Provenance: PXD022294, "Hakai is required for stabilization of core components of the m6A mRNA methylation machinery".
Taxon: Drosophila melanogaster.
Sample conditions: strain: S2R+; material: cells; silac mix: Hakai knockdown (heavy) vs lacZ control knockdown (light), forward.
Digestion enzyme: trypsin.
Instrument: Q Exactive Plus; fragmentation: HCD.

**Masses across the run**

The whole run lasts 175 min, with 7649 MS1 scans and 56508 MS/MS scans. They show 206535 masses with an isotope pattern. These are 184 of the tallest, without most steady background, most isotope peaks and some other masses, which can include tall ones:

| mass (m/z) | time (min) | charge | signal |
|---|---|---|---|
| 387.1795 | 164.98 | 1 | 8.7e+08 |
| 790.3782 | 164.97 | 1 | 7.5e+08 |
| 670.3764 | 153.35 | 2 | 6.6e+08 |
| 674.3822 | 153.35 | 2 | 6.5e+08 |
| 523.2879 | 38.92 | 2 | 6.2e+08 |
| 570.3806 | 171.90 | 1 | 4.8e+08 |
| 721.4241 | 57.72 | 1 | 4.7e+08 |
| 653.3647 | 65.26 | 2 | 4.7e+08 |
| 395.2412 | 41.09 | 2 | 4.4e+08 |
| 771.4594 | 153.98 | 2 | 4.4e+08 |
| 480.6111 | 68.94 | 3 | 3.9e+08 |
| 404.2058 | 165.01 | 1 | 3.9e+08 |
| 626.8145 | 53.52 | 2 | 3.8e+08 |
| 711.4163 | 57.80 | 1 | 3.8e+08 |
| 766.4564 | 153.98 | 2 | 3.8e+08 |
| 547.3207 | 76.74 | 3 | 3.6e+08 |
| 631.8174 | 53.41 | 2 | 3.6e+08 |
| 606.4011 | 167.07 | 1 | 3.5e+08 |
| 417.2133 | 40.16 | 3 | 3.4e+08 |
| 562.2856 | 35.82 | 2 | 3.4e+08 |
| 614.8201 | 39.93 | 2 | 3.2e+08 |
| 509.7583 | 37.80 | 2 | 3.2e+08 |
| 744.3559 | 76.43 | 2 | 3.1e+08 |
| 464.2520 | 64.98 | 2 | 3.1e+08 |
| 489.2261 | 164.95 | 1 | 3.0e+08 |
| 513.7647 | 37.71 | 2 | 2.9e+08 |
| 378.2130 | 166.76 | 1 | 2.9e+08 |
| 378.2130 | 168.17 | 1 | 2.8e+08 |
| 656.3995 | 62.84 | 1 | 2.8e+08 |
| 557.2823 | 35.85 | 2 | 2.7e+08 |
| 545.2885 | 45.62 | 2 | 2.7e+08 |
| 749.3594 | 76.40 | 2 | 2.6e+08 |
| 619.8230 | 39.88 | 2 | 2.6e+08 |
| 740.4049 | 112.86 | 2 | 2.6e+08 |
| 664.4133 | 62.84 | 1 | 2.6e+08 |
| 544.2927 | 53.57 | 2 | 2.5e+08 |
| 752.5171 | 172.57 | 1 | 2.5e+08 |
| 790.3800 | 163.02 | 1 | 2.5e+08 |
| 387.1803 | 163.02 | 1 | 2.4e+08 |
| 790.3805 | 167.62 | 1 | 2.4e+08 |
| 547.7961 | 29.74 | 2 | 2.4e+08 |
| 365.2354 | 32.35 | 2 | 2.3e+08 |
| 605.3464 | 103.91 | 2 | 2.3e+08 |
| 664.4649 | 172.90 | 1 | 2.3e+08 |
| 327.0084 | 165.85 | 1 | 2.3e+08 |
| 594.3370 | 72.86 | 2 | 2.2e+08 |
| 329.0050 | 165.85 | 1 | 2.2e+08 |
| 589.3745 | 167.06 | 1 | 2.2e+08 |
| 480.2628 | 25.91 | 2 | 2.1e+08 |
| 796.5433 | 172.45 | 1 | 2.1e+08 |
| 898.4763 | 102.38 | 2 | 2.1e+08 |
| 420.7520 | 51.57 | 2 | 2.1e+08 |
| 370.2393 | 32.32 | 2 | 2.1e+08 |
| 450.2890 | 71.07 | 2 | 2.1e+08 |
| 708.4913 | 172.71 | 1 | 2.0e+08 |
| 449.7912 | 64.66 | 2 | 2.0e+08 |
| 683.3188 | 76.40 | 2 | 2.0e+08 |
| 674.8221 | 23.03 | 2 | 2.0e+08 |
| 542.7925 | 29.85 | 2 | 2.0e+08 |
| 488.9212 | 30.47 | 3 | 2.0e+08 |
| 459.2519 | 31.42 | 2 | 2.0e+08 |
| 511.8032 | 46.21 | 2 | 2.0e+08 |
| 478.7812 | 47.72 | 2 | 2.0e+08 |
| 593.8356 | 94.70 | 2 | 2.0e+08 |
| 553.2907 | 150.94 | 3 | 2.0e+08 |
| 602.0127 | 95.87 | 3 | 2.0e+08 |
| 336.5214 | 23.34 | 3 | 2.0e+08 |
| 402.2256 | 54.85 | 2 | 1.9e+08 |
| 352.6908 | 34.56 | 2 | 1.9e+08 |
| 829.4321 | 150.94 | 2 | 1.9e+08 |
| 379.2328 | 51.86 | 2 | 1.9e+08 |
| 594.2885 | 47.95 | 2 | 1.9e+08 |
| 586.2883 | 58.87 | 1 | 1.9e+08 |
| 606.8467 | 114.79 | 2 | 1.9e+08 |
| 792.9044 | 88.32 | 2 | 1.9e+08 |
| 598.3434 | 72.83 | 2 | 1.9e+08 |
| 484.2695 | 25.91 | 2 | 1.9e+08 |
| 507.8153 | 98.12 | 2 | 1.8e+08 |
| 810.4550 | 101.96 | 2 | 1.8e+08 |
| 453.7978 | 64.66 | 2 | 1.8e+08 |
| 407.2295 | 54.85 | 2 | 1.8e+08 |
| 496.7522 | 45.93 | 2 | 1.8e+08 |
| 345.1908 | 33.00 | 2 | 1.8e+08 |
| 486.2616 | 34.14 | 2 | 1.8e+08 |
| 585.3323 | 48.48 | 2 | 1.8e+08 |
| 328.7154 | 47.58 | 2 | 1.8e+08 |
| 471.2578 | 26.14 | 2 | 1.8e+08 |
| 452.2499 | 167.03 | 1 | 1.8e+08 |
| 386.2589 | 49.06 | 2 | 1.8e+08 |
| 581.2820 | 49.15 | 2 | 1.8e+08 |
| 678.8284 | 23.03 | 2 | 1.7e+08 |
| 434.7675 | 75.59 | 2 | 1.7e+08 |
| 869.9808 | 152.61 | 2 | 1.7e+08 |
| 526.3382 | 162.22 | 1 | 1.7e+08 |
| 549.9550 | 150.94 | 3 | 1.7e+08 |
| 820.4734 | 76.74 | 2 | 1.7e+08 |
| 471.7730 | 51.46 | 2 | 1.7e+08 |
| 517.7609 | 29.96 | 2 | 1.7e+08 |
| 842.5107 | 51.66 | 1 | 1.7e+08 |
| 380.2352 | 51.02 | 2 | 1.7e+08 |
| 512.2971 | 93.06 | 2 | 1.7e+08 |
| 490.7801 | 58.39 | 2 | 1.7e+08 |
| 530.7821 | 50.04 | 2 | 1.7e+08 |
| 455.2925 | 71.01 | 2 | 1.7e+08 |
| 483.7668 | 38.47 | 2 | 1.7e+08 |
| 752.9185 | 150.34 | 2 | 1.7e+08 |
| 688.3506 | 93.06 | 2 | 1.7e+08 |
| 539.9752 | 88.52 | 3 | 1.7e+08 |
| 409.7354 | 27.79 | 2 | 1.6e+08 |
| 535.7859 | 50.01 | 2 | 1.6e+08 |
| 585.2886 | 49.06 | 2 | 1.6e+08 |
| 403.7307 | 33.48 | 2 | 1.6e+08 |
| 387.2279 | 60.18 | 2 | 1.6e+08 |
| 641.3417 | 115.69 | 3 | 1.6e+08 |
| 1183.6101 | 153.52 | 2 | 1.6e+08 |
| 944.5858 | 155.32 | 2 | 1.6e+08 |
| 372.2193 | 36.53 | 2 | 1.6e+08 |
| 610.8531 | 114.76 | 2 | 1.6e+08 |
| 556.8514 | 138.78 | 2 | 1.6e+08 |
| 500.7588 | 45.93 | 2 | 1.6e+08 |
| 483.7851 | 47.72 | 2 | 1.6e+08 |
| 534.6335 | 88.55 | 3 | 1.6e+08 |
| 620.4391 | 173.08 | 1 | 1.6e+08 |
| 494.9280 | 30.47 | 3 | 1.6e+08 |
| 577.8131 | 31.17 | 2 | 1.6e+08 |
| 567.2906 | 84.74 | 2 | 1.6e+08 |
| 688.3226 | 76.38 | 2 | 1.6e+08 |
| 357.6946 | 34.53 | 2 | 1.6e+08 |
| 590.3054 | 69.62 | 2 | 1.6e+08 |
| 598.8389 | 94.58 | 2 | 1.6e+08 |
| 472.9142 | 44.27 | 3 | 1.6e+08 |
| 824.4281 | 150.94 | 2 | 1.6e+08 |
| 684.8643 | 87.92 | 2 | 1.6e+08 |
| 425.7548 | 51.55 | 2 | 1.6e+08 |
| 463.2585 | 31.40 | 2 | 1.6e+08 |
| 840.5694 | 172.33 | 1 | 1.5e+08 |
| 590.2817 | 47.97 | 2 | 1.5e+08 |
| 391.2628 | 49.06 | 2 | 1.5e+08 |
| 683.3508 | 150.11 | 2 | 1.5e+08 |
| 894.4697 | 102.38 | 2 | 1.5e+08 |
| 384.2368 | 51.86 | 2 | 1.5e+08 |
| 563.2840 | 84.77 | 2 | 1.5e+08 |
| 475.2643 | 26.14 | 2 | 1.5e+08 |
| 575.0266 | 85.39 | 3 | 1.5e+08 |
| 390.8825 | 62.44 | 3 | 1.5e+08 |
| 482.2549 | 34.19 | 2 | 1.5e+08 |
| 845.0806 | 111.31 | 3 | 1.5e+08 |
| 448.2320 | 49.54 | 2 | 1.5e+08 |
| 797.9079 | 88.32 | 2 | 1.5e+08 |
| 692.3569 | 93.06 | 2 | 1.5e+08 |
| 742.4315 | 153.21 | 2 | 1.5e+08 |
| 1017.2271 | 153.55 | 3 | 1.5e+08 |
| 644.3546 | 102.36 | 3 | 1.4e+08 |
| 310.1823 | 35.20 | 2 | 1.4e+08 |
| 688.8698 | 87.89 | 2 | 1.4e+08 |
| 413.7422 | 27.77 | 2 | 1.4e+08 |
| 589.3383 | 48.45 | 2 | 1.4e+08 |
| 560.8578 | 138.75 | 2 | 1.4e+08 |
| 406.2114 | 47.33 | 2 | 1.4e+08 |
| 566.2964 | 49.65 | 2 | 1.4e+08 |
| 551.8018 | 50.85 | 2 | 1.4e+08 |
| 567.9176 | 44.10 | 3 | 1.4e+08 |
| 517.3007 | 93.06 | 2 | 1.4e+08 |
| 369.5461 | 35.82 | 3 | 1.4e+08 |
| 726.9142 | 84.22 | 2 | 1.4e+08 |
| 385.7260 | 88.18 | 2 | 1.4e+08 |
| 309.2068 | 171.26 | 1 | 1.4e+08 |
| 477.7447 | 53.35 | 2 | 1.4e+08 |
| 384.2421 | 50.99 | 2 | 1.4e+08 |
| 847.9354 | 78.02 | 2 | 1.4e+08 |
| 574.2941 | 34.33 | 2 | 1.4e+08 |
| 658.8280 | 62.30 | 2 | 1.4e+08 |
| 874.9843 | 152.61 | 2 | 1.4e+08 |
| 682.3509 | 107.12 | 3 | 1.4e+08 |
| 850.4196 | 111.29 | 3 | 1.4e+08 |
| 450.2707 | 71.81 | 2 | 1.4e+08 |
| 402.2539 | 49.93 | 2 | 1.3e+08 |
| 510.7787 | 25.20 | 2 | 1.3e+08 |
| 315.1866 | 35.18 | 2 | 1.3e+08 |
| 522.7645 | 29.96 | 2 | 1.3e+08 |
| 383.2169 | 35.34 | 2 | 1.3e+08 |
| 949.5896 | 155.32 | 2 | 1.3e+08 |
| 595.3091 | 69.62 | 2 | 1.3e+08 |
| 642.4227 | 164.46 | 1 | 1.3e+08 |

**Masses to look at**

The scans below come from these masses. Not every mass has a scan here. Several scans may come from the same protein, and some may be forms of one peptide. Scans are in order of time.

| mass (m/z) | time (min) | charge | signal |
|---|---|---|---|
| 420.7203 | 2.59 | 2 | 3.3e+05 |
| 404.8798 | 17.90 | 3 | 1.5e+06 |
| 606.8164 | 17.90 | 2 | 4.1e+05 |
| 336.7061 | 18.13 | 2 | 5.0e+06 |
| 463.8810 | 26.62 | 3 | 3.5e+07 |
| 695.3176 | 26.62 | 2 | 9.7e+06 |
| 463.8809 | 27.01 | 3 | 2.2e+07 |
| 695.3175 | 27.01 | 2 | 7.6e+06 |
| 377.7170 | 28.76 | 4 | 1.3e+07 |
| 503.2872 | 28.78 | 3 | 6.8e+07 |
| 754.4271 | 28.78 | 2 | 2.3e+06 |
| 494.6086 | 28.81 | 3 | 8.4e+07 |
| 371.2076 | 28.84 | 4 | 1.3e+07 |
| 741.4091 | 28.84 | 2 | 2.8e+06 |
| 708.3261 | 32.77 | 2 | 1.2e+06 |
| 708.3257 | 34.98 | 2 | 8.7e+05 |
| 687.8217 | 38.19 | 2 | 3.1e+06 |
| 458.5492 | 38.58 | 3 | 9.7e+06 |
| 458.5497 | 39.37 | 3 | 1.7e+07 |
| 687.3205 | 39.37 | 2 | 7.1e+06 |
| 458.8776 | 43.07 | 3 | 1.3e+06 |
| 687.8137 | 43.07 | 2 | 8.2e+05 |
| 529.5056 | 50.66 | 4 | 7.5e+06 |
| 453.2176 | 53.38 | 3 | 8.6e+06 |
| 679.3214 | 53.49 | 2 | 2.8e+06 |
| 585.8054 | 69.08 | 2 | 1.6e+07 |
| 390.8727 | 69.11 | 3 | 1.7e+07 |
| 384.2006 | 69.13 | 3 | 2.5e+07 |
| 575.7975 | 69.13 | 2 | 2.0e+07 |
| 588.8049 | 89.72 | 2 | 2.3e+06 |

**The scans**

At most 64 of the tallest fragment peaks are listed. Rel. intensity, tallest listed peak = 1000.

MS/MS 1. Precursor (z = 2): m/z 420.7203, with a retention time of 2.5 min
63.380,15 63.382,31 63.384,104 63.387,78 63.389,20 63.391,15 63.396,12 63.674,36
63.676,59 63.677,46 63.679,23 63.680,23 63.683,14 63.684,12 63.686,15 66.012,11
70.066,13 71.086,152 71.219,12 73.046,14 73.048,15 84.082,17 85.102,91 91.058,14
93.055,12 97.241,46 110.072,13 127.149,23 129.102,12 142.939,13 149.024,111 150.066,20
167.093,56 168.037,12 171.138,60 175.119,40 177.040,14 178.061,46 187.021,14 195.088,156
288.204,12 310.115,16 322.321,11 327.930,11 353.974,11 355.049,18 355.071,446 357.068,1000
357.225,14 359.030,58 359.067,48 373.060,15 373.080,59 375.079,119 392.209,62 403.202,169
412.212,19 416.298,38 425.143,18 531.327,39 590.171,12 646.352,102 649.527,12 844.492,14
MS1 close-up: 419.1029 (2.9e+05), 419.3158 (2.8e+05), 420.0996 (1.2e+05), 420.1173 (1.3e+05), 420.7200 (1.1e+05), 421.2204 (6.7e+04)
Assignments: 195.09 b2 | 646.35 y5 | 392.21 y6^2 | 167.09 a2 | 175.12 y1 | 531.33 y4 | 416.30 y3 | 412.21 p-NH3^2 | 425.14 b4 | 84.08 K-NH3 immonium | 310.12 b3 | 110.07 H immonium | 288.20 y2
Sequence: GHDDKIR
Chance of being right: 90%
Source protein: AT21416p (Past1, Q8T8W3)

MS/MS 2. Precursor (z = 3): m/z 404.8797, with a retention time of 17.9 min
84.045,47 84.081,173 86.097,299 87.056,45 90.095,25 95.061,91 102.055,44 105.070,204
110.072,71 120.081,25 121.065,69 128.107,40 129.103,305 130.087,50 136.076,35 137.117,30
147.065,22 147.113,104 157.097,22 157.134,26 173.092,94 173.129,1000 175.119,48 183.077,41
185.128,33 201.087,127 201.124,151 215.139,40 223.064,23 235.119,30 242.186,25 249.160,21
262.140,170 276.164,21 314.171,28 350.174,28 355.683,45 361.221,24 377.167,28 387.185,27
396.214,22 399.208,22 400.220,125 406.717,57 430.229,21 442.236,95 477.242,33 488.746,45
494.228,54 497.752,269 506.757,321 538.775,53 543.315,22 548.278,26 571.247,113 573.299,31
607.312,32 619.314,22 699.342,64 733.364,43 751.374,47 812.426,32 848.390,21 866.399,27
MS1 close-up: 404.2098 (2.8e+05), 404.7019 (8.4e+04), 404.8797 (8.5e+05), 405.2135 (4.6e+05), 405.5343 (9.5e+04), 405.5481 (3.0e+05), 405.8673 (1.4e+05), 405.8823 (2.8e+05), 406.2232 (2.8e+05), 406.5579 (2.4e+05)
Assignments: 173.13 a2 | 506.76 y9^2 | 129.10 y1-H2O | 86.10 L/I immonium | 497.75 y9-H2O^2 | 84.08 K-NH3 immonium | 262.14 y2 | 201.12 b2 | 201.09 internal EA | 571.25 y5 | 147.11 y1 | 442.24 y8^2 | 173.09 internal EA-CO | 110.07 H immonium | 699.34 y6 | 406.72 y7^2 | 130.09 y1-NH3 | 84.05 E-H2O immonium | 102.06 E immonium | 183.08 internal EA-H2O | 185.13 internal AL | 812.43 y7 | 350.17 y6^2 | 314.17 internal IEA | 377.17 y3 | 157.13 internal AL-CO | 242.19 internal LK
Sequence: SIEALKGHDDK
Chance of being right: 99%
Source protein: AT21416p (Past1, Q8T8W3)

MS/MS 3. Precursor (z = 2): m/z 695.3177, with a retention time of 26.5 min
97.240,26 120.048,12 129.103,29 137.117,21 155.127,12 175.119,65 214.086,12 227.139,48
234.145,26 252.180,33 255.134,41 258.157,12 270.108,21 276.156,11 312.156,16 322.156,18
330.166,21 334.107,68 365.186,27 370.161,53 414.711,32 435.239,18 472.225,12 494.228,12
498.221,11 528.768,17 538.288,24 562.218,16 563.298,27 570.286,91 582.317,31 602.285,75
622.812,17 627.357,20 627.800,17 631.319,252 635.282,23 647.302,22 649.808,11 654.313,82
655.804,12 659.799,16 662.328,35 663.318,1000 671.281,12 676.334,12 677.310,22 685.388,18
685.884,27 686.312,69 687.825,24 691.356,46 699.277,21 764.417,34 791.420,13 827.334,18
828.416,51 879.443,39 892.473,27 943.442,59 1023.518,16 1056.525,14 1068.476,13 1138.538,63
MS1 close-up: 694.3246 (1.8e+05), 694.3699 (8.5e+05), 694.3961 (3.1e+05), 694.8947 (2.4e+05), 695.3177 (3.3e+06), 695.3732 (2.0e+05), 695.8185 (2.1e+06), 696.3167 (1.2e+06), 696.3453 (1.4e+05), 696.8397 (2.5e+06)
Assignments: 663.32 p-CH4SO^2 | 570.29 y9-CH4SO^2 | 602.29 y9^2 | 686.31 p-H2O^2 | 334.11 b3 | 175.12 y1 | 943.44 y7 | 828.42 y6 | 691.36 y5 | 879.44 y7-CH4SO | 764.42 y6-CH4SO | 414.71 y6^2 | 563.30 y4 | 635.28 b6-CH4SO | 699.28 b6 | 270.11 b3-CH4SO | 627.36 y5-CH4SO | 435.24 y3 | 322.16 y2 | 827.33 b7 | 627.80 y10-CH4SO^2 | 528.77 y8^2 | 659.80 y10^2 | 562.22 b5 | 1056.53 y8 | 1068.48 b9 | 472.23 y7^2 | 671.28 a6 | 258.16 y2-CH4SO | 498.22 b5-CH4SO
Sequence: ADM(ox)IDHQQLM(ox)R
Chance of being right: 99%
Source protein: AT21416p (Past1, Q8T8W3)

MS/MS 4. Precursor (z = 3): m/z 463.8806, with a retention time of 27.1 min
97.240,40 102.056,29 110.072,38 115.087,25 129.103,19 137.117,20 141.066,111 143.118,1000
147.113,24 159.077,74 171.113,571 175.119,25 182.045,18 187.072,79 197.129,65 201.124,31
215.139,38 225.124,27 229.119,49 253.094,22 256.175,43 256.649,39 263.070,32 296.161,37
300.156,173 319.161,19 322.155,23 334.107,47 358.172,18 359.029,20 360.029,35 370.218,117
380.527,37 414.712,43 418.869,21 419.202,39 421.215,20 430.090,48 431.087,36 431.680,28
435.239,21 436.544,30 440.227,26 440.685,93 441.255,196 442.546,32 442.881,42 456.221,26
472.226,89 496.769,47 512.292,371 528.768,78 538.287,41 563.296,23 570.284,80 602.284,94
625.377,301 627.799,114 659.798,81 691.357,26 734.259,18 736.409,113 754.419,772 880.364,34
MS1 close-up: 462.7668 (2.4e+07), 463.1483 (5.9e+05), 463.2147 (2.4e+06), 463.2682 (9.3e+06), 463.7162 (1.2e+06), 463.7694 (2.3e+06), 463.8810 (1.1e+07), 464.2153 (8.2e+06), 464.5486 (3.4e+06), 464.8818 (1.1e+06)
The same neutral mass as scan 3, in a different charge state. Recurring here: scan 3's y3, y4, y5, y6^2, y7^2, y8^2, y9^2 and y10^2.
Assignments: 627.80 y10-CH4SO^2 | 602.28 y9^2 | 472.23 y7^2 | 659.80 y10^2 | 570.28 y9-CH4SO^2 | 187.07 b2 | 528.77 y8^2 | 159.08 a2 | 334.11 b3 | 496.77 y8-CH4SO^2 | 414.71 y6^2 | 442.88 p-CH4SO^3 isotope | 110.07 H immonium | 442.55 p-CH4SO^3 | 440.23 y7-CH4SO^2 | 691.36 y5 | 175.12 y1 | 563.30 y4 | 322.16 y2 | 435.24 y3
Sequence: ADM(ox)IDHQQLM(ox)R
Chance of being right: 90%
Source protein: AT21416p (Past1, Q8T8W3)

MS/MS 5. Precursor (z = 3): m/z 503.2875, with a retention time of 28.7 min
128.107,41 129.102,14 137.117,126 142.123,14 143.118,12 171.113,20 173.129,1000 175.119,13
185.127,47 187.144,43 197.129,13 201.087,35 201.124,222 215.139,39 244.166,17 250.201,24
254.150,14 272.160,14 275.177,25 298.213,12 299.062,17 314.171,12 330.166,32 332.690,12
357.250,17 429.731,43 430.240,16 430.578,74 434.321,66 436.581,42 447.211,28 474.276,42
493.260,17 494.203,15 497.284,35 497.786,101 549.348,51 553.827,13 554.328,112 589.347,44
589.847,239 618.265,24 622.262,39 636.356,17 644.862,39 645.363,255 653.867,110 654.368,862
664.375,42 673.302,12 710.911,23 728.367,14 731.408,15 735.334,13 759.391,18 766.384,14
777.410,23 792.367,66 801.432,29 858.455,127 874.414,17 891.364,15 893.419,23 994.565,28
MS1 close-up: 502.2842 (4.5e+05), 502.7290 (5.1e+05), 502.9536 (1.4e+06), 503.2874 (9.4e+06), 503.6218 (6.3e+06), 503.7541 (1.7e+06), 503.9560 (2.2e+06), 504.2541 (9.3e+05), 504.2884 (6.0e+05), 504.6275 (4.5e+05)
Against scan 2, the neutral mass is about 295.22 Da heavier. The peaks in common include that scan's b2. Shifted by that mass, divided by the ion's charge: scan 2's y6 to 994.57 (y8 here), y6^2 to 497.79 (y8^2 here), y7^2 to 554.33 (y9^2 here), y8^2 to 589.85 (y10^2 here), y9^2 to 654.37 (y11^2 here).
Assignments: 173.13 a2 | 654.37 y11^2 | 645.36 y11-H2O^2 | 589.85 y10^2 | 201.12 b2 | 858.46 y7 | 554.33 y9^2 | 497.79 y8^2 | 434.32 y3 | 549.35 y4 | 185.13 y1 | 429.73 y7^2 | 664.38 y5 | 474.28 y12^3 | 436.58 y11^3 | 497.28 p-H2O^3 | 201.09 internal EA | 330.17 b3 | 801.43 y6 | 994.57 y8 | 275.18 y4^2 | 250.20 internal LK(+8) | 710.91 y12^2 | 332.69 y5^2 | 298.21 y2 | 314.17 internal IEA
Sequence: SIEALK(+8)GHDDK(+8)IR(+10)
Chance of being right: 99%
Source protein: AT21416p (Past1, Q8T8W3)

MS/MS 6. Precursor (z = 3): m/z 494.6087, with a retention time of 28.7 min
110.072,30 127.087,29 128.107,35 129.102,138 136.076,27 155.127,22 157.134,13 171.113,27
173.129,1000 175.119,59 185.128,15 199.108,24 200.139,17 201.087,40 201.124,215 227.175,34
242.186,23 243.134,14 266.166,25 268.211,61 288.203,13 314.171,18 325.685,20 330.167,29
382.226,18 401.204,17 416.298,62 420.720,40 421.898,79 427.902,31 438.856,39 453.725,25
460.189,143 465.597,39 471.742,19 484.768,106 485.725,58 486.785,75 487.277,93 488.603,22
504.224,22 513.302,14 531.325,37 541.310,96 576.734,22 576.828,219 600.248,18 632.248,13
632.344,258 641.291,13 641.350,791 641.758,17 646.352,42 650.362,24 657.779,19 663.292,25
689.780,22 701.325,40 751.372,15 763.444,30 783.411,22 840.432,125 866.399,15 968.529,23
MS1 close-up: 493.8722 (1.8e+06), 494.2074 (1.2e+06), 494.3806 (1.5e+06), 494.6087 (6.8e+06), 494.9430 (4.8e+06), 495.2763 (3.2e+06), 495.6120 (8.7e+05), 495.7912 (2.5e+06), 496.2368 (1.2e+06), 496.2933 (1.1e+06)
Compared with scan 2, this peptide measures about 269.19 Da heavier. The peaks in common include that scan's b2. Shifted by that mass: scan 2's y1 to 416.30 (y3 here), y2 to 531.33 (y4 here), y3 to 646.35 (y5 here), y5 to 840.43 (y7 here), y6 to 968.53 (y8 here).
Assignments: 173.13 a2 | 641.35 y11^2 | 632.34 y11-H2O^2 | 576.83 y10^2 | 201.12 b2 | 840.43 y7 | 484.77 y8^2 | 541.31 y9^2 | 416.30 y3 | 175.12 y1 | 646.35 y5 | 201.09 internal EA | 420.72 y7^2 | 465.60 y12^3 | 531.33 y4 | 427.90 y11^3 | 110.07 H immonium | 330.17 b3 | 266.17 y4^2 | 968.53 y8 | 242.19 internal LK | 783.41 y6 | 488.60 p-H2O^3 | 314.17 internal IEA | 401.20 b4 | 200.14 y3-NH3^2 | 185.13 internal AL | 243.13 internal IE | 157.13 internal AL-CO | 288.20 y2
Sequence: SIEALKGHDDKIR
Chance of being right: 99%
Source protein: AT21416p (Past1, Q8T8W3)

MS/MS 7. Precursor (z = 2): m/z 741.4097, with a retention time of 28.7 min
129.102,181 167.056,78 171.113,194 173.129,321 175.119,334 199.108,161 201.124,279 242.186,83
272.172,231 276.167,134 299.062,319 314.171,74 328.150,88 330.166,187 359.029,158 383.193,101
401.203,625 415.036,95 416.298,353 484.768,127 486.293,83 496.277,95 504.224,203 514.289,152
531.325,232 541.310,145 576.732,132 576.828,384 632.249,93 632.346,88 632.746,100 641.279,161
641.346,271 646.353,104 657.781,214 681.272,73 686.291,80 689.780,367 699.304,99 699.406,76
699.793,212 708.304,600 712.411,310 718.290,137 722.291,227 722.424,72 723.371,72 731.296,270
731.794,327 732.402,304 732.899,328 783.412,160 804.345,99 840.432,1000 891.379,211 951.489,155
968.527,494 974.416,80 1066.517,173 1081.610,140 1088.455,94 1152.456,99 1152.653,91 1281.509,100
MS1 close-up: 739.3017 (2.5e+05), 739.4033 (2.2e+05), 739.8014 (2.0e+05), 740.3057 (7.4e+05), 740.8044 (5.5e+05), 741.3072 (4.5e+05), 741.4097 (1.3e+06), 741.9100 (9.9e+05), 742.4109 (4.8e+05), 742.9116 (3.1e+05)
Same neutral mass as scan 6, in a different charge state and at about the same time. Shared peaks include scan 6's y5, y6, y7, y8, y8^2, y9^2, y10^2 and y11^2.
Assignments: 840.43 y7 | 401.20 b4 | 968.53 y8 | 576.83 y10^2 | 416.30 y3 | 175.12 y1 | 732.90 p-NH3^2 | 173.13 a2 | 732.40 p-H2O^2 | 201.12 b2 | 641.35 y11^2 | 531.33 y4 | 330.17 b3 | 1066.52 b10 | 783.41 y6 | 951.49 b9 | 514.29 b5 | 541.31 y9^2 | 1081.61 y9 | 484.77 y8^2 | 646.35 y5 | 383.19 b4-H2O | 496.28 b5-H2O | 1152.65 y10 | 632.35 y11-H2O^2 | 242.19 internal LK | 486.29 a5 | 699.41 b7 | 314.17 internal IEA
Sequence: SIEALKGHDDKIR
Chance of being right: 99%
Source protein: AT21416p (Past1, Q8T8W3)
Likely interfering peptide: TPENM(ox)SYHC(nem)TR/2 at m/z 740.31, with 199.11 b2 | 276.17 y2 | 328.15 b3 | 504.22 y3 | 641.28 y4 | 804.35 y5 | 891.38 y6 | 1152.46 y8

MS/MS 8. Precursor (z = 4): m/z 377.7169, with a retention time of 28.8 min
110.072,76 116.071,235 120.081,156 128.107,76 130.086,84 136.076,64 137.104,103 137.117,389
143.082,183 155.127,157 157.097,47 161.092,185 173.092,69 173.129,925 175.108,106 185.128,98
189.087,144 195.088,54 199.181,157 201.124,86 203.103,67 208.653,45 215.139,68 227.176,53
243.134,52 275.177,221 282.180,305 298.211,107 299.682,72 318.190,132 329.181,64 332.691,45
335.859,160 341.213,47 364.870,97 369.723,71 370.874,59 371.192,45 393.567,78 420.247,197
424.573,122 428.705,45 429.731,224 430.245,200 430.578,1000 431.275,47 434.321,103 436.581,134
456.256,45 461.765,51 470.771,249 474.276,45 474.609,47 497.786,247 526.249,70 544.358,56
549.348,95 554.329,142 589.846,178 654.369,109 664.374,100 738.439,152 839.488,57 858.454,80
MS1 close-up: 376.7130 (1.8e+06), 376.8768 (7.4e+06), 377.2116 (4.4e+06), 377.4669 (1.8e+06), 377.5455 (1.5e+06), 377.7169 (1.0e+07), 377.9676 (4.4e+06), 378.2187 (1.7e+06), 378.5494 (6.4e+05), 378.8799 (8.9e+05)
The same neutral mass as scan 5, in a different charge state and at about the same time. Shared peaks include scan 5's y7, y7^2, y8^2, y9^2, y10^2, y11^2, y11^3 and y12^3.
Assignments: 173.13 a2 | 497.79 y8^2 | 429.73 y7^2 | 275.18 y4^2 | 589.85 y10^2 | 554.33 y9^2 | 436.58 y11^3 | 654.37 y11^2 | 298.21 y2 | 434.32 y3 | 664.37 y5 | 185.13 y1 | 549.35 y4 | 201.12 b2 | 858.45 y7 | 393.57 y10^3 | 110.07 H immonium | 474.61 y12^3 isotope | 332.69 y5^2 | 474.28 y12^3
Sequence: SIEALK(+8)GHDDK(+8)IR(+10)
Chance of being right: 99%
Source protein: AT21416p (Past1, Q8T8W3)

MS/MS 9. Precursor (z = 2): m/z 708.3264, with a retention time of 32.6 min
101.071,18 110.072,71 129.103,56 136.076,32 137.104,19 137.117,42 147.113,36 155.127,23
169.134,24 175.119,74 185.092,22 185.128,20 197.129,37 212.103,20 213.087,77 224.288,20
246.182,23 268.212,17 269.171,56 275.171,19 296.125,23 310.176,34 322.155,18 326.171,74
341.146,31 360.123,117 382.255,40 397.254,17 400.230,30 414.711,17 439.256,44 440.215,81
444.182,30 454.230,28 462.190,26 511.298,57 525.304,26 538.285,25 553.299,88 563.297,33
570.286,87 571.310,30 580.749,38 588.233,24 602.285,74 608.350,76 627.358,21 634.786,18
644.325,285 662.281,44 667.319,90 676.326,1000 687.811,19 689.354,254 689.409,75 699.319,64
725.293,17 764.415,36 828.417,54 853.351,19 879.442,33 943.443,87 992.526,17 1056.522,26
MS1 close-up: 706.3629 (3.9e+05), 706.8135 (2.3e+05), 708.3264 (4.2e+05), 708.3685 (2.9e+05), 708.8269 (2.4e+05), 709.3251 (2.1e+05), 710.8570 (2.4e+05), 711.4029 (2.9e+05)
Against scan 3, the neutral mass is about 26.02 Da heavier. The peaks in common include that scan's y1, y2, y4, y6, y6^2, y7 and y8. Shifted by that mass: scan 3's b3 to 360.12, b5 to 588.23, b6 to 725.29, b7 to 853.35.
Assignments: 676.33 p-CH4SO^2 | 360.12 b3 | 943.44 y7 | 175.12 y1 | 110.07 H immonium | 699.32 p-H2O^2 | 828.42 y6 | 764.42 y6-CH4SO | 563.30 y4 | 879.44 y7-CH4SO | 1056.52 y8 | 588.23 b5 | 627.36 y5-CH4SO | 853.35 b7 | 322.16 y2 | 101.07 Q immonium | 725.29 b6 | 992.53 y8-CH4SO | 414.71 y6^2
Sequence: (ac)-ADMIDHQQLM(ox)R
Chance of being right: 85%
Source protein: AT21416p (Past1, Q8T8W3)

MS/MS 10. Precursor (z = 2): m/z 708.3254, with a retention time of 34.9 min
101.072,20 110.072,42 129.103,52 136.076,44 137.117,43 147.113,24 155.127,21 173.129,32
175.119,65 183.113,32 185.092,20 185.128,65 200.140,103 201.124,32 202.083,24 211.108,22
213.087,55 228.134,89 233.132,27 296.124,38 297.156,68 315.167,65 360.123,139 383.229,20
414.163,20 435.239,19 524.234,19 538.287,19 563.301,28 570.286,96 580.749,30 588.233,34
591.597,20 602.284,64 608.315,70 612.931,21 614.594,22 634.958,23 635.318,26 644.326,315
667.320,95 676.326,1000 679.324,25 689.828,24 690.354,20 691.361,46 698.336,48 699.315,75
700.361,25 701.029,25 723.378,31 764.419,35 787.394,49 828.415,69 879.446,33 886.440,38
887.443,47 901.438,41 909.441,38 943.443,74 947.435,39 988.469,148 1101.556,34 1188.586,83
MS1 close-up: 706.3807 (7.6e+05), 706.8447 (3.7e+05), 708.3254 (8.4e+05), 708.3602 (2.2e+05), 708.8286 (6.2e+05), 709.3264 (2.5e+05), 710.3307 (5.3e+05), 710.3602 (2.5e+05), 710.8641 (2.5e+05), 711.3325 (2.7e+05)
Assignments: 676.33 p-CH4SO^2 | 360.12 b3 | 699.32 p-H2O^2 | 943.44 y7 | 828.42 y6 | 175.12 y1 | 691.36 y5 | 110.07 H immonium | 764.42 y6-CH4SO | 588.23 b5 | 879.45 y7-CH4SO | 563.30 y4 | 101.07 Q immonium | 435.24 y3
Sequence: (ac)-ADMIDHQQLM(ox)R
Chance of being right: 40%
Source protein: AT21416p (Past1, Q8T8W3), if the peptide is right

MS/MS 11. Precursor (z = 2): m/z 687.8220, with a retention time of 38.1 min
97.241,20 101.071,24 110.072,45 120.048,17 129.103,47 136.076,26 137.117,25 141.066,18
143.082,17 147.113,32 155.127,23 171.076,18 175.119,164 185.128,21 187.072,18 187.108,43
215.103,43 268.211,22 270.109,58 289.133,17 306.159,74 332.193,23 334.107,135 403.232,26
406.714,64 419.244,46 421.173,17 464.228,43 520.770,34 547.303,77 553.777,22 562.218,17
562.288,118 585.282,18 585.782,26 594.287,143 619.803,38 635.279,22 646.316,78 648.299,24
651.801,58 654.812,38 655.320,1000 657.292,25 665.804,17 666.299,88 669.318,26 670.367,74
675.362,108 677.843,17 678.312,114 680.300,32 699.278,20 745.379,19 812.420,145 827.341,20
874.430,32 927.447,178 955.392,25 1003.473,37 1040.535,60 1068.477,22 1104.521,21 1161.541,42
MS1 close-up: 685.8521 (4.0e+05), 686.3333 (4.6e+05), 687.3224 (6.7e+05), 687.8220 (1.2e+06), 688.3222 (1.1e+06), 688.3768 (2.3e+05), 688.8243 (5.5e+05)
Assignments: 655.32 p-CH4SO^2 | 927.45 y7 | 175.12 y1 | 812.42 y6 | 594.29 y9^2 | 334.11 b3 | 562.29 y9-CH4SO^2 | 678.31 p-H2O^2 | 675.36 y5 | 547.30 y4 | 306.16 y2 | 406.71 y6^2 | 1040.54 y8 | 651.80 y10^2 | 270.11 b3-CH4SO | 419.24 y3 | 110.07 H immonium | 464.23 y7^2 | 619.80 y10-CH4SO^2 | 520.77 y8^2 | 585.78 y9-H2O^2 isotope | 955.39 b8 | 101.07 Q immonium | 635.28 b6-CH4SO | 1068.48 b9 | 699.28 b6 | 827.34 b7 | 187.07 b2 | 585.28 y9-H2O^2 | 562.22 b5 | 289.13 y2-NH3
Sequence: ADM(ox)IDHQQLMR at M+1
Chance of being right: 99%
Source protein: AT21416p (Past1, Q8T8W3)

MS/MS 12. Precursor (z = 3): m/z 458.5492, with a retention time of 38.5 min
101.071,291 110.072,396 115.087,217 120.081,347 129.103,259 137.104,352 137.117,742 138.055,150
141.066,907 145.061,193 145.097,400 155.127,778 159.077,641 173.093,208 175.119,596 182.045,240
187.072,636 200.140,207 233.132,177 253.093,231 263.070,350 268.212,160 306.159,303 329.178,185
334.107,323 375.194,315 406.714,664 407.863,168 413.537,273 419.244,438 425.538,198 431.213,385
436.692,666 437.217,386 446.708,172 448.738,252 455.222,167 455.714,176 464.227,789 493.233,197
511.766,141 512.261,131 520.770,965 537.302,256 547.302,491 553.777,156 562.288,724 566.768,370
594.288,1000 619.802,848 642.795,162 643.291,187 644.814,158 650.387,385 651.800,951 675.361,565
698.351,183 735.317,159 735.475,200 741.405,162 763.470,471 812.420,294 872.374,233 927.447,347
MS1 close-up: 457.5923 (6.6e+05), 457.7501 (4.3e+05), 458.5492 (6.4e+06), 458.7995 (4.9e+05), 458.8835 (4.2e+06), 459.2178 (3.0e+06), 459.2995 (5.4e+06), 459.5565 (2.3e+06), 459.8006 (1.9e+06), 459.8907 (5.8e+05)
Compared with scan 4, this peptide measures about 15.99 Da lighter. Recurring here: that scan's b2, b3 and y1. Moved by the same mass, divided by the ion's charge: that scan's y2 to 306.16, y3 to 419.24, y4 to 547.30, y5 to 675.36, y6^2 to 406.71.
Assignments: 594.29 y9^2 | 520.77 y8^2 | 651.80 y10^2 | 619.80 y10-CH4SO^2 | 464.23 y7^2 | 562.29 y9-CH4SO^2 | 406.71 y6^2 | 159.08 a2 | 187.07 b2 | 175.12 y1 | 675.36 y5 | 547.30 y4 | 419.24 y3 | 110.07 H immonium | 437.22 p-CH4SO^3 | 263.07 internal DM(ox) | 927.45 y7 | 334.11 b3 | 306.16 y2 | 812.42 y6 | 101.07 Q immonium | 253.09 internal DH | 643.29 y10-NH3^2 | 455.71 y7-NH3^2 | 455.22 y7-H2O^2 | 642.80 y10-H2O^2 | 511.77 y8-H2O^2 | 512.26 y8-NH3^2
Sequence: ADM(ox)IDHQQLMR
Chance of being right: 99%
Source protein: AT21416p (Past1, Q8T8W3)

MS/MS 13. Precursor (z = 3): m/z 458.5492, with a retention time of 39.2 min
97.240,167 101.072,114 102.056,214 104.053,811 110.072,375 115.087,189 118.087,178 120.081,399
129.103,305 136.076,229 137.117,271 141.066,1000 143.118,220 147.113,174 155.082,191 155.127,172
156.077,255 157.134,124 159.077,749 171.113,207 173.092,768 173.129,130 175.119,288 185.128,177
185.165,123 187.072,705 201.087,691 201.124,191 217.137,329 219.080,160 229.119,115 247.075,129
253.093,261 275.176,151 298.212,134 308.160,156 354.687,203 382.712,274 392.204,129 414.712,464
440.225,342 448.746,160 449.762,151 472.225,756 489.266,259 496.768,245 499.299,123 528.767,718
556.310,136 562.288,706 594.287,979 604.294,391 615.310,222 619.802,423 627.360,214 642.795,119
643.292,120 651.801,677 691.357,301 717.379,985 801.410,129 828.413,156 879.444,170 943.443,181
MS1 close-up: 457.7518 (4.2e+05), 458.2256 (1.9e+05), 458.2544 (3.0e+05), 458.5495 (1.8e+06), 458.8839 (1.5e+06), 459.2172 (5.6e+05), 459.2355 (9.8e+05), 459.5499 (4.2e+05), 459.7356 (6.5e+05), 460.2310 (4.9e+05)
The same precursor as scan 12. A modification may sit on another residue here, which would move the fragments between the two sites. The peaks in common include that scan's b2, y1, y9^2 and y10^2.
Assignments: 594.29 y9^2 | 104.05 M immonium | 472.23 y7^2 | 159.08 a2 | 528.77 y8^2 | 562.29 y9-CH4SO^2 | 187.07 b2 | 651.80 y10^2 | 414.71 y6^2 | 619.80 y10-CH4SO^2 | 110.07 H immonium | 440.23 y7-CH4SO^2 | 691.36 y5 | 175.12 y1 | 382.71 y6-CH4SO^2 | 496.77 y8-CH4SO^2 | 627.36 y5-CH4SO | 943.44 y7 | 879.44 y7-CH4SO | 828.41 y6 | 499.30 y4-CH4SO | 643.29 y10-NH3^2 | 642.80 y10-H2O^2 | 101.07 Q immonium
Sequence: ADMIDHQQLM(ox)R
Chance of being right: 99%
Source protein: AT21416p (Past1, Q8T8W3)

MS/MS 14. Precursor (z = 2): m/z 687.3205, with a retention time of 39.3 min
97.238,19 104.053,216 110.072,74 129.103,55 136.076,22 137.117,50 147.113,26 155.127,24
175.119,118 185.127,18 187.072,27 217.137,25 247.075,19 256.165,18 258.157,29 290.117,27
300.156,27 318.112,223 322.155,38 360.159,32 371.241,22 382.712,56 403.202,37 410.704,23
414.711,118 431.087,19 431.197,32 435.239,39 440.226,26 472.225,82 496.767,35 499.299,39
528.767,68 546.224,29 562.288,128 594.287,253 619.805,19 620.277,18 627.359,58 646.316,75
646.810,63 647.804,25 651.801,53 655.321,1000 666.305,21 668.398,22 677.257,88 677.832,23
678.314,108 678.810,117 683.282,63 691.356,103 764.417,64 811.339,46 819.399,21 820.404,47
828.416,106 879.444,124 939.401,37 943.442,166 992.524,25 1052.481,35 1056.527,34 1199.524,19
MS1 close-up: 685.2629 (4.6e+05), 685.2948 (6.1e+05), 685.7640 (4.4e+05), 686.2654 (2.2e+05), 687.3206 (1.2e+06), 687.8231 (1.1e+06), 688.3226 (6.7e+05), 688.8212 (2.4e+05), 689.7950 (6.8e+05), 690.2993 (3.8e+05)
Same neutral mass as scan 12, in a different charge state. A modification may sit on another residue here, which would move the fragments between the two sites. Recurring here: that scan's b2, y1, y9^2 and y10^2.
Assignments: 655.32 p-CH4SO^2 | 594.29 y9^2 | 318.11 b3 | 104.05 M immonium | 943.44 y7 | 562.29 y9-CH4SO^2 | 879.44 y7-CH4SO | 175.12 y1 | 414.71 y6^2 | 678.81 p-NH3^2 | 678.31 p-H2O^2 | 828.42 y6 | 691.36 y5 | 472.23 y7^2 | 110.07 H immonium | 528.77 y8^2 | 764.42 y6-CH4SO | 683.28 b6 | 627.36 y5-CH4SO | 382.71 y6-CH4SO^2 | 651.80 y10^2 | 811.34 b7 | 499.30 y4-CH4SO | 435.24 y3 | 322.16 y2 | 939.40 b8 | 403.20 a4 | 1052.48 b9 | 496.77 y8-CH4SO^2 | 1056.53 y8 | 431.20 b4 | 360.16 internal DMI | 546.22 b5 | 258.16 y2-CH4SO | 187.07 b2 | 290.12 a3 | 440.23 y7-CH4SO^2 | 992.52 y8-CH4SO | 371.24 y3-CH4SO | 619.81 y10-CH4SO^2 | 247.08 internal DM | 1199.52 b10
Sequence: ADMIDHQQLM(ox)R
Chance of being right: 99%
Source protein: AT21416p (Past1, Q8T8W3)

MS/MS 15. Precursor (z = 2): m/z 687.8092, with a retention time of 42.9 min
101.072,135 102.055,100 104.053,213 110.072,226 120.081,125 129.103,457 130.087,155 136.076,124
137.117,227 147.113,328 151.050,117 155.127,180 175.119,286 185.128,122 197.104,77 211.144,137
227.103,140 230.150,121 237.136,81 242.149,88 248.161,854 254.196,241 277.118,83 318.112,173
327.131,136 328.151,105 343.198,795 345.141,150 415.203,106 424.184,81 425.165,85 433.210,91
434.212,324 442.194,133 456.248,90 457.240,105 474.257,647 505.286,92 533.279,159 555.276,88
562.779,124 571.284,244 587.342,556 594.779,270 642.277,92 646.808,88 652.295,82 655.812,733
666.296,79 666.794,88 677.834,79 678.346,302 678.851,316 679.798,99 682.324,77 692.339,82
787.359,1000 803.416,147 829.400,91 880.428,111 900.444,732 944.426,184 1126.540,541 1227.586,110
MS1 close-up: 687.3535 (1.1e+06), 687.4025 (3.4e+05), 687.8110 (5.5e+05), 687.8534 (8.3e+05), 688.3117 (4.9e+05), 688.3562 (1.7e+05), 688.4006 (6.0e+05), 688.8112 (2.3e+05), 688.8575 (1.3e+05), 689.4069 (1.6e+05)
Assignments: 655.81 p-CH4SO^2 | 175.12 y1 | 594.78 y9^2 | 110.07 H immonium | 104.05 M immonium | 944.43 y7 | 318.11 b3 | 101.07 Q immonium | 562.78 y9-CH4SO^2 | 880.43 y7-CH4SO | 415.20 y6^2 | 829.40 y6 | 692.34 y5 | 652.30 y10^2
Sequence: ADMIDHQ(deam)QLM(ox)R
Chance of being right: 40%
Could also be: ADMIDHQQ(deam)LM(ox)R, probability 40%
Source protein: AT21416p (Past1, Q8T8W3), if the peptide is right

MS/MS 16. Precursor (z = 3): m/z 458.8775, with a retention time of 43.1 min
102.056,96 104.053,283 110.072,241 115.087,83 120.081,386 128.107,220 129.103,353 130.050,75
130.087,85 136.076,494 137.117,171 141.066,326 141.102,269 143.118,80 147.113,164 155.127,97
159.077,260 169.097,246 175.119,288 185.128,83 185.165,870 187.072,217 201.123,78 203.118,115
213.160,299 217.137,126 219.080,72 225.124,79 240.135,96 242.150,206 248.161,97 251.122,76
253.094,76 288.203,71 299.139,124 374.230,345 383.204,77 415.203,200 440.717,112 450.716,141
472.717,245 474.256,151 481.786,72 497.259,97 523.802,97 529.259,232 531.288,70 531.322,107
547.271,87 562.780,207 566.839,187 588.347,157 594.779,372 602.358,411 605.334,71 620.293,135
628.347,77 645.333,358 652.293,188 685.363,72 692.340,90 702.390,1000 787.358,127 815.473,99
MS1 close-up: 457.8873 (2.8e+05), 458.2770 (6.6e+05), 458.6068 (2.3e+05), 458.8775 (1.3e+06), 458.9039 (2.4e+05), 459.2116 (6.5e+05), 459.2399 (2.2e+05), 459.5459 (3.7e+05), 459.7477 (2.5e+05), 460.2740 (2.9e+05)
Compared with scan 14, this peptide measures about 0.98 Da heavier. Shared peaks include that scan's b2 and y1. Shifted by that mass, divided by the ion's charge: scan 14's y5 to 692.34, y6^2 to 415.20, y7^2 to 472.72, y8^2 to 529.26, y9^2 to 594.78.
Assignments: 594.78 y9^2 | 175.12 y1 | 104.05 M immonium | 159.08 a2 | 472.72 y7^2 | 110.07 H immonium | 529.26 y8^2 | 187.07 b2 | 562.78 y9-CH4SO^2 | 415.20 y6^2 | 652.29 y10^2 | 620.29 y10-CH4SO^2 | 440.72 y7-CH4SO^2 | 497.26 y8-CH4SO^2 | 692.34 y5 | 383.20 y6-CH4SO^2
Sequence: ADMIDHQQ(deam)LM(ox)R
Chance of being right: 50%
Could also be: ADMIDHQ(deam)QLM(ox)R, probability 45%
Source protein: AT21416p (Past1, Q8T8W3)

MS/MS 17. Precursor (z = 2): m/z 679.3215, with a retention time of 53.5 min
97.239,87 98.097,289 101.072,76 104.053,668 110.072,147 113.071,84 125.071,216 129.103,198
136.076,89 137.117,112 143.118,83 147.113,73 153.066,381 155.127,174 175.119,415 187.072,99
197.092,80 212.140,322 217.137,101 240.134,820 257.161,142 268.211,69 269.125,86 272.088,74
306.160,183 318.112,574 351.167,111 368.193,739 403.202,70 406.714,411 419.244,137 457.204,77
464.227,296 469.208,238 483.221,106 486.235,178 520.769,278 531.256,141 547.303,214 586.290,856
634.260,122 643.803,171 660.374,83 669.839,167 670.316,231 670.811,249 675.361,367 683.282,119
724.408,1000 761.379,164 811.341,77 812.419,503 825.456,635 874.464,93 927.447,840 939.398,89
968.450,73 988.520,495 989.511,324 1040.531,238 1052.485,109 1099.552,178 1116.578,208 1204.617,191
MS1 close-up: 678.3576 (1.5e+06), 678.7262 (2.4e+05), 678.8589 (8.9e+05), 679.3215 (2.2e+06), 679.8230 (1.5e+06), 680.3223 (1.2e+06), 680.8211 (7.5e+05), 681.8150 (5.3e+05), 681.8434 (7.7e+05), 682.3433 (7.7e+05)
Compared with scan 12, the neutral mass is about 16.00 Da lighter. Recurring here: that scan's y3, y4, y5, y6, y6^2, y7, y7^2 and y8^2. Moved by the same mass, divided by the ion's charge: scan 12's b3 to 318.11, y9^2 to 586.29, y10^2 to 643.80.
Assignments: 586.29 y9^2 | 927.45 y7 | 104.05 M immonium | 318.11 b3 | 812.42 y6 | 175.12 y1 | 406.71 y6^2 | 675.36 y5 | 464.23 y7^2 | 520.77 y8^2 | 670.81 p-NH3^2 | 1040.53 y8 | 670.32 p-H2O^2 | 547.30 y4 | 306.16 y2 | 643.80 y10^2 | 110.07 H immonium | 419.24 y3 | 683.28 b6 | 1052.49 b9 | 187.07 b2 | 939.40 b8 | 811.34 b7 | 101.07 Q immonium
Sequence: ADMIDHQQLMR
Chance of being right: 99%
Source protein: AT21416p (Past1, Q8T8W3)

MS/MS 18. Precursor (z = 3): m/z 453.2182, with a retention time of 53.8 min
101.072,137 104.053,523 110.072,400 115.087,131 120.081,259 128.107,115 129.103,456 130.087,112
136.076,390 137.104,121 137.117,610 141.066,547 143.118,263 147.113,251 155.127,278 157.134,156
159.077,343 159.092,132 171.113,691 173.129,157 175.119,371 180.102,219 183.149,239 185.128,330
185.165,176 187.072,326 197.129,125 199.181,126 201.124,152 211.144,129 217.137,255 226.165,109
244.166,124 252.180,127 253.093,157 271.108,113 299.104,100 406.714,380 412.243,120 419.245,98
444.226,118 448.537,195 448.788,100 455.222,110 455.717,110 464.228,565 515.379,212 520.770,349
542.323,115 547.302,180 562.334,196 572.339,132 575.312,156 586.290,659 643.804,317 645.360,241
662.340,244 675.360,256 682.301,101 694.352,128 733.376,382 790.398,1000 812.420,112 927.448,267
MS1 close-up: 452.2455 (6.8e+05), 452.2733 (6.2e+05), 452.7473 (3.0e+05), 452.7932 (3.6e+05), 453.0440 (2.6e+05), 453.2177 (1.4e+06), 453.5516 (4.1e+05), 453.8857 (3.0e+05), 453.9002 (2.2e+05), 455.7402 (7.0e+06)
The same neutral mass as scan 17, in a different charge state and at about the same time. Shared peaks include scan 17's y5, y6, y6^2, y7, y7^2, y8^2, y9^2 and y10^2.
Assignments: 586.29 y9^2 | 464.23 y7^2 | 104.05 M immonium | 110.07 H immonium | 406.71 y6^2 | 175.12 y1 | 520.77 y8^2 | 159.08 a2 | 187.07 b2 | 643.80 y10^2 | 927.45 y7 | 675.36 y5 | 547.30 y4 | 101.07 Q immonium | 812.42 y6 | 455.72 y7-NH3^2 | 455.22 y7-H2O^2 | 419.25 y3
Sequence: ADMIDHQQLMR
Chance of being right: 99%
Source protein: AT21416p (Past1, Q8T8W3)

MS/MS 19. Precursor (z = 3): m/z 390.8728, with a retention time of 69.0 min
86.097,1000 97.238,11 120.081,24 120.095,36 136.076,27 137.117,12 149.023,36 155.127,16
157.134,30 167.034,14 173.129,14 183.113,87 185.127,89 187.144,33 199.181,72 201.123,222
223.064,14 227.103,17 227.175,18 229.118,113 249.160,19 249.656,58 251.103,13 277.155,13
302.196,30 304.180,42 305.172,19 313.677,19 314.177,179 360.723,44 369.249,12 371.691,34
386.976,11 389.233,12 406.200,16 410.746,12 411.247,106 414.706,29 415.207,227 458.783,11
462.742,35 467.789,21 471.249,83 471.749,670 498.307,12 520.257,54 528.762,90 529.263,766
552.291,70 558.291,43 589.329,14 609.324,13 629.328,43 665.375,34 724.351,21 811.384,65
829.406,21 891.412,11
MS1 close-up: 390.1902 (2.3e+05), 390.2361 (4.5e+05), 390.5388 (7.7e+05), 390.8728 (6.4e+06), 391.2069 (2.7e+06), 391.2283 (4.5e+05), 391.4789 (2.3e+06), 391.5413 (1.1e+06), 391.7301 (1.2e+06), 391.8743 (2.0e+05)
Assignments: 86.10 L/I immonium | 529.26 y8^2 | 471.75 y7^2 | 415.21 y6^2 | 201.12 a2 | 314.18 y4^2 | 229.12 b2 | 185.13 y1 | 249.66 y3^2 | 520.26 y8-H2O^2 | 462.74 y7-H2O^2 | 371.69 y5^2 | 120.08 F immonium | 829.41 y6 | 305.17 y4-H2O^2 | 406.20 y6-H2O^2 | 498.31 y3
Sequence: LDISDEFR(+10)R(+10)
Chance of being right: 99%
Source protein: AT21416p (Past1, Q8T8W3)

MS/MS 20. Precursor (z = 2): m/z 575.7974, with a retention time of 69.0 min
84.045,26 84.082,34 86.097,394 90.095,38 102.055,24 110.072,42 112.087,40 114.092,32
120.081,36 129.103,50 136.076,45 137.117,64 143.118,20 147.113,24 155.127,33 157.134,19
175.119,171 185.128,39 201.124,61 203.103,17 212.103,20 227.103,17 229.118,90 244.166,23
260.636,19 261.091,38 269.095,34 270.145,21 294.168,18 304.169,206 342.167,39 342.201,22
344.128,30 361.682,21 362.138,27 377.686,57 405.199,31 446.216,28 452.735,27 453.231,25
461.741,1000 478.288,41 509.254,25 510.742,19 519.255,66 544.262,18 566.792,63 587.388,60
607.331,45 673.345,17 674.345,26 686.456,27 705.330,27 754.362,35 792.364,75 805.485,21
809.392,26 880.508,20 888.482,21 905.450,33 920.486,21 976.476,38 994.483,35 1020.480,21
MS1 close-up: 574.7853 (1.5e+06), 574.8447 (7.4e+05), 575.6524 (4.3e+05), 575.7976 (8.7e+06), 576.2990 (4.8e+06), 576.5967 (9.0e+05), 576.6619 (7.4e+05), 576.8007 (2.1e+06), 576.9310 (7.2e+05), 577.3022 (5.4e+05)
Relative to scan 19, the neutral mass is about 20.02 Da lighter. The peaks in common include scan 19's b2. Moved by the same mass, divided by the ion's charge: that scan's y3 to 478.29, y4^2 to 304.17, y5^2 to 361.68, y6 to 809.39, y6^2 to 405.20.
Assignments: 461.74 y7^2 | 86.10 L/I immonium | 304.17 y4^2 | 175.12 y1 | 229.12 b2 | 792.36 y6-NH3 | 519.26 y8^2 | 566.79 p-H2O^2 | 201.12 a2 | 607.33 y4 | 478.29 y3 | 112.09 R-NH3 immonium | 976.48 b8 | 120.08 F immonium | 905.45 y7-NH3 | 405.20 y6^2 | 705.33 y5-NH3 | 452.74 y7-H2O^2 | 84.05 E-H2O immonium | 809.39 y6 | 453.23 y7-NH3^2 | 102.06 E immonium | 342.20 b3 | 361.68 y5^2 | 1020.48 y8-NH3 | 510.74 y8-NH3^2 | 544.26 b5
Sequence: LDISDEFRR
Chance of being right: 99%
Source protein: AT21416p (Past1, Q8T8W3)

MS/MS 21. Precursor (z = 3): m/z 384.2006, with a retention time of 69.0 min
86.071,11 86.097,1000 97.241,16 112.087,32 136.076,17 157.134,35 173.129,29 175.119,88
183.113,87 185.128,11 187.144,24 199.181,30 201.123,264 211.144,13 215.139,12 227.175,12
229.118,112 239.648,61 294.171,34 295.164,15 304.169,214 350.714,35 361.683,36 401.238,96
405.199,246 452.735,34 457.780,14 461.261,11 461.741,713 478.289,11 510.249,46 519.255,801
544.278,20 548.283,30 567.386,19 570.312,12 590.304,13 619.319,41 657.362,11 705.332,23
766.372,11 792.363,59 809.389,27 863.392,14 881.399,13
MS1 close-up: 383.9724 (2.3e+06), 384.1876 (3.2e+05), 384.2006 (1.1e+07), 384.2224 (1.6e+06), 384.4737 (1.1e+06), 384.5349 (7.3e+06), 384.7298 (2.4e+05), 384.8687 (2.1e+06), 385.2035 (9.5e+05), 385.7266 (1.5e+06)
Same neutral mass as scan 20, in a different charge state and at about the same time. Recurring here: scan 20's y1, y3, y4^2, y5^2, y6, y6^2, y7^2 and y8^2.
Assignments: 86.10 L/I immonium | 519.26 y8^2 | 461.74 y7^2 | 201.12 a2 | 405.20 y6^2 | 304.17 y4^2 | 229.12 b2 | 175.12 y1 | 239.65 y3^2 | 792.36 y6-NH3 | 510.25 y8-H2O^2 | 361.68 y5^2 | 452.74 y7-H2O^2 | 112.09 R-NH3 immonium | 809.39 y6 | 705.33 y5-NH3 | 295.16 y4-H2O^2 | 590.30 y4-NH3 | 478.29 y3 | 461.26 y3-NH3
Sequence: LDISDEFRR
Chance of being right: 99%
Source protein: AT21416p (Past1, Q8T8W3)

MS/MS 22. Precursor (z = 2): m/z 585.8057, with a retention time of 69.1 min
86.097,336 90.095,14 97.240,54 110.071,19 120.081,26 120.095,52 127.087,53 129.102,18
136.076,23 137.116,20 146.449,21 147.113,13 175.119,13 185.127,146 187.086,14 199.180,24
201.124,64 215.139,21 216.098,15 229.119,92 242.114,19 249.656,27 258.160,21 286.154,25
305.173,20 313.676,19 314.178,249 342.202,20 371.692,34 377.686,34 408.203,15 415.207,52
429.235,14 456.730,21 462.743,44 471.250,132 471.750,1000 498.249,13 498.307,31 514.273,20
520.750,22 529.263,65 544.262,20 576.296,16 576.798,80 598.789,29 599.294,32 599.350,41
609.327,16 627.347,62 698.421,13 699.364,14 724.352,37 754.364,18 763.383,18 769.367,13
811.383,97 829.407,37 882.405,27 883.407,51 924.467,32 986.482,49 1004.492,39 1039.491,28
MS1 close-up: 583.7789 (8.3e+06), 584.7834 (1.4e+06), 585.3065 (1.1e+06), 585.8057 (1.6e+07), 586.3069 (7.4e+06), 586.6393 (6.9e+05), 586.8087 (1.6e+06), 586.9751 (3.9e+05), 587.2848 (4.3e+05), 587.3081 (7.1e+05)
Same neutral mass as scan 19, in a different charge state and at about the same time. Recurring here: scan 19's y1, y3, y4^2, y5^2, y6, y6^2, y7^2 and y8^2.
Assignments: 471.75 y7^2 | 86.10 L/I immonium | 314.18 y4^2 | 185.13 y1 | 229.12 b2 | 576.80 p-H2O^2 | 529.26 y8^2 | 201.12 a2 | 627.35 y4 | 415.21 y6^2 | 986.48 b8 | 462.74 y7-H2O^2 | 829.41 y6 | 371.69 y5^2 | 498.31 y3 | 120.08 F immonium | 520.75 y8-NH3^2 | 305.17 y4-H2O^2 | 342.20 b3 | 544.26 b5 | 429.24 b4
Sequence: LDISDEFR(+10)R(+10)
Chance of being right: 99%
Source protein: AT21416p (Past1, Q8T8W3)

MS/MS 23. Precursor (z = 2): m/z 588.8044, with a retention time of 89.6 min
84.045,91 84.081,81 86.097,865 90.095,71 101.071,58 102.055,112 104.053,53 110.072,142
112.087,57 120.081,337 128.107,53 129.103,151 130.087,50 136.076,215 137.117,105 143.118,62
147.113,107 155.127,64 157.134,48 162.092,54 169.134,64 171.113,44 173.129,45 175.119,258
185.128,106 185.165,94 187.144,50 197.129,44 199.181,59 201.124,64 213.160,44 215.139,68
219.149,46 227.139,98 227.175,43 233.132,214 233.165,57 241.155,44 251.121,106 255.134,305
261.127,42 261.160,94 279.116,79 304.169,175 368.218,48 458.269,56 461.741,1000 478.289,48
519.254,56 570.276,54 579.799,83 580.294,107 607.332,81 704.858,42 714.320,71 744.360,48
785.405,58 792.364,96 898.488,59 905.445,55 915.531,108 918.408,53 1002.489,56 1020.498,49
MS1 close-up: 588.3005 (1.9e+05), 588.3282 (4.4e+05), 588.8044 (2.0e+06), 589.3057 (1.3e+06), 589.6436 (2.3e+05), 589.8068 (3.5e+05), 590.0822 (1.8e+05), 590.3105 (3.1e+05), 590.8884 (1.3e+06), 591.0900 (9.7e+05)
Relative to scan 20, this peptide measures about 26.01 Da heavier. Shared peaks include scan 20's y1, y3, y4, y4^2, y7^2 and y8^2. Shifted by that mass: that scan's b2 to 255.13, b3 to 368.22, b5 to 570.28, b8 to 1002.49.
Assignments: 461.74 y7^2 | 86.10 L/I immonium | 120.08 F immonium | 255.13 b2 | 175.12 y1 | 304.17 y4^2 | 102.06 E immonium | 580.29 p-NH3^2 | 227.14 a2 | 792.36 y6-NH3 | 84.05 E-H2O immonium | 579.80 p-H2O^2 | 607.33 y4 | 201.12 internal IS | 112.09 R-NH3 immonium | 1002.49 b8 | 519.25 y8^2 | 905.45 y7-NH3 | 570.28 b5 | 368.22 b3 | 478.29 y3 | 173.13 internal IS-CO
Sequence: (+26)-LDISDEFRR
Chance of being right: 85%
Source protein: AT21416p (Past1, Q8T8W3)

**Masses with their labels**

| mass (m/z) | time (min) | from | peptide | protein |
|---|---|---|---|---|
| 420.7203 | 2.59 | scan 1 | GHDDKIR | Past1 |
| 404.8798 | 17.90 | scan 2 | SIEALKGHDDK | Past1 |
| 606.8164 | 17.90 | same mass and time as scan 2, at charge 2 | SIEALKGHDDK | Past1 |
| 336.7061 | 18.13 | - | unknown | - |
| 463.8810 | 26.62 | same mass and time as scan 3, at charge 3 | ADM(ox)IDHQQLM(ox)R | Past1 |
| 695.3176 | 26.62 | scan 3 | ADM(ox)IDHQQLM(ox)R | Past1 |
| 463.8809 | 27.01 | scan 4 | ADM(ox)IDHQQLM(ox)R | Past1 |
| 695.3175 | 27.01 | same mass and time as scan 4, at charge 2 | ADM(ox)IDHQQLM(ox)R | Past1 |
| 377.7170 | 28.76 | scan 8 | SIEALK(+8)GHDDK(+8)IR(+10) | Past1 |
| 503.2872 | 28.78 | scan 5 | SIEALK(+8)GHDDK(+8)IR(+10) | Past1 |
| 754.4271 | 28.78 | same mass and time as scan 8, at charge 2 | SIEALK(+8)GHDDK(+8)IR(+10) | Past1 |
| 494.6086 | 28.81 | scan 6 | SIEALKGHDDKIR | Past1 |
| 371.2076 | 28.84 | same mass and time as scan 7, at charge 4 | SIEALKGHDDKIR | Past1 |
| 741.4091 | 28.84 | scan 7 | SIEALKGHDDKIR | Past1 |
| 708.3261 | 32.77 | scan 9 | (ac)-ADMIDHQQLM(ox)R | Past1 |
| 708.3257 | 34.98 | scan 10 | (ac)-ADMIDHQQLM(ox)R (only a guess) | Past1, if the peptide is right |
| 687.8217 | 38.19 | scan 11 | ADM(ox)IDHQQLMR at M+1 | Past1 |
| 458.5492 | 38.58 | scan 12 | ADM(ox)IDHQQLMR | Past1 |
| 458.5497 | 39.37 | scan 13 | ADMIDHQQLM(ox)R | Past1 |
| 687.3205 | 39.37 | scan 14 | ADMIDHQQLM(ox)R | Past1 |
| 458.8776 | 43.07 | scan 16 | ADMIDHQQ(deam)LM(ox)R (site uncertain) | Past1 |
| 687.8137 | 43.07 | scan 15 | ADMIDHQ(deam)QLM(ox)R (only a guess) | Past1, if the peptide is right |
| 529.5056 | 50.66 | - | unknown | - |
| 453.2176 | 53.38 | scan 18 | ADMIDHQQLMR | Past1 |
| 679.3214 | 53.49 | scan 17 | ADMIDHQQLMR | Past1 |
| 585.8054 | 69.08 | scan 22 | LDISDEFR(+10)R(+10) | Past1 |
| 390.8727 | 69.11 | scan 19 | LDISDEFR(+10)R(+10) | Past1 |
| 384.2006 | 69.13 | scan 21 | LDISDEFRR | Past1 |
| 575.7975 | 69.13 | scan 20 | LDISDEFRR | Past1 |
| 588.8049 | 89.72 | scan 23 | (+26)-LDISDEFRR | Past1 |

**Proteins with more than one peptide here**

- Scans 1, 2, 3, 4, 5, 6, 7, 8, 9, 11, 12, 13, 14, 16, 17, 18, 19, 20, 21, 22 and 23: 5 peptides of AT21416p (Past1, Q8T8W3). These scans cover residues 197-218 and 224-234 of its 540 residues. Scans 10 and 15 may belong here too.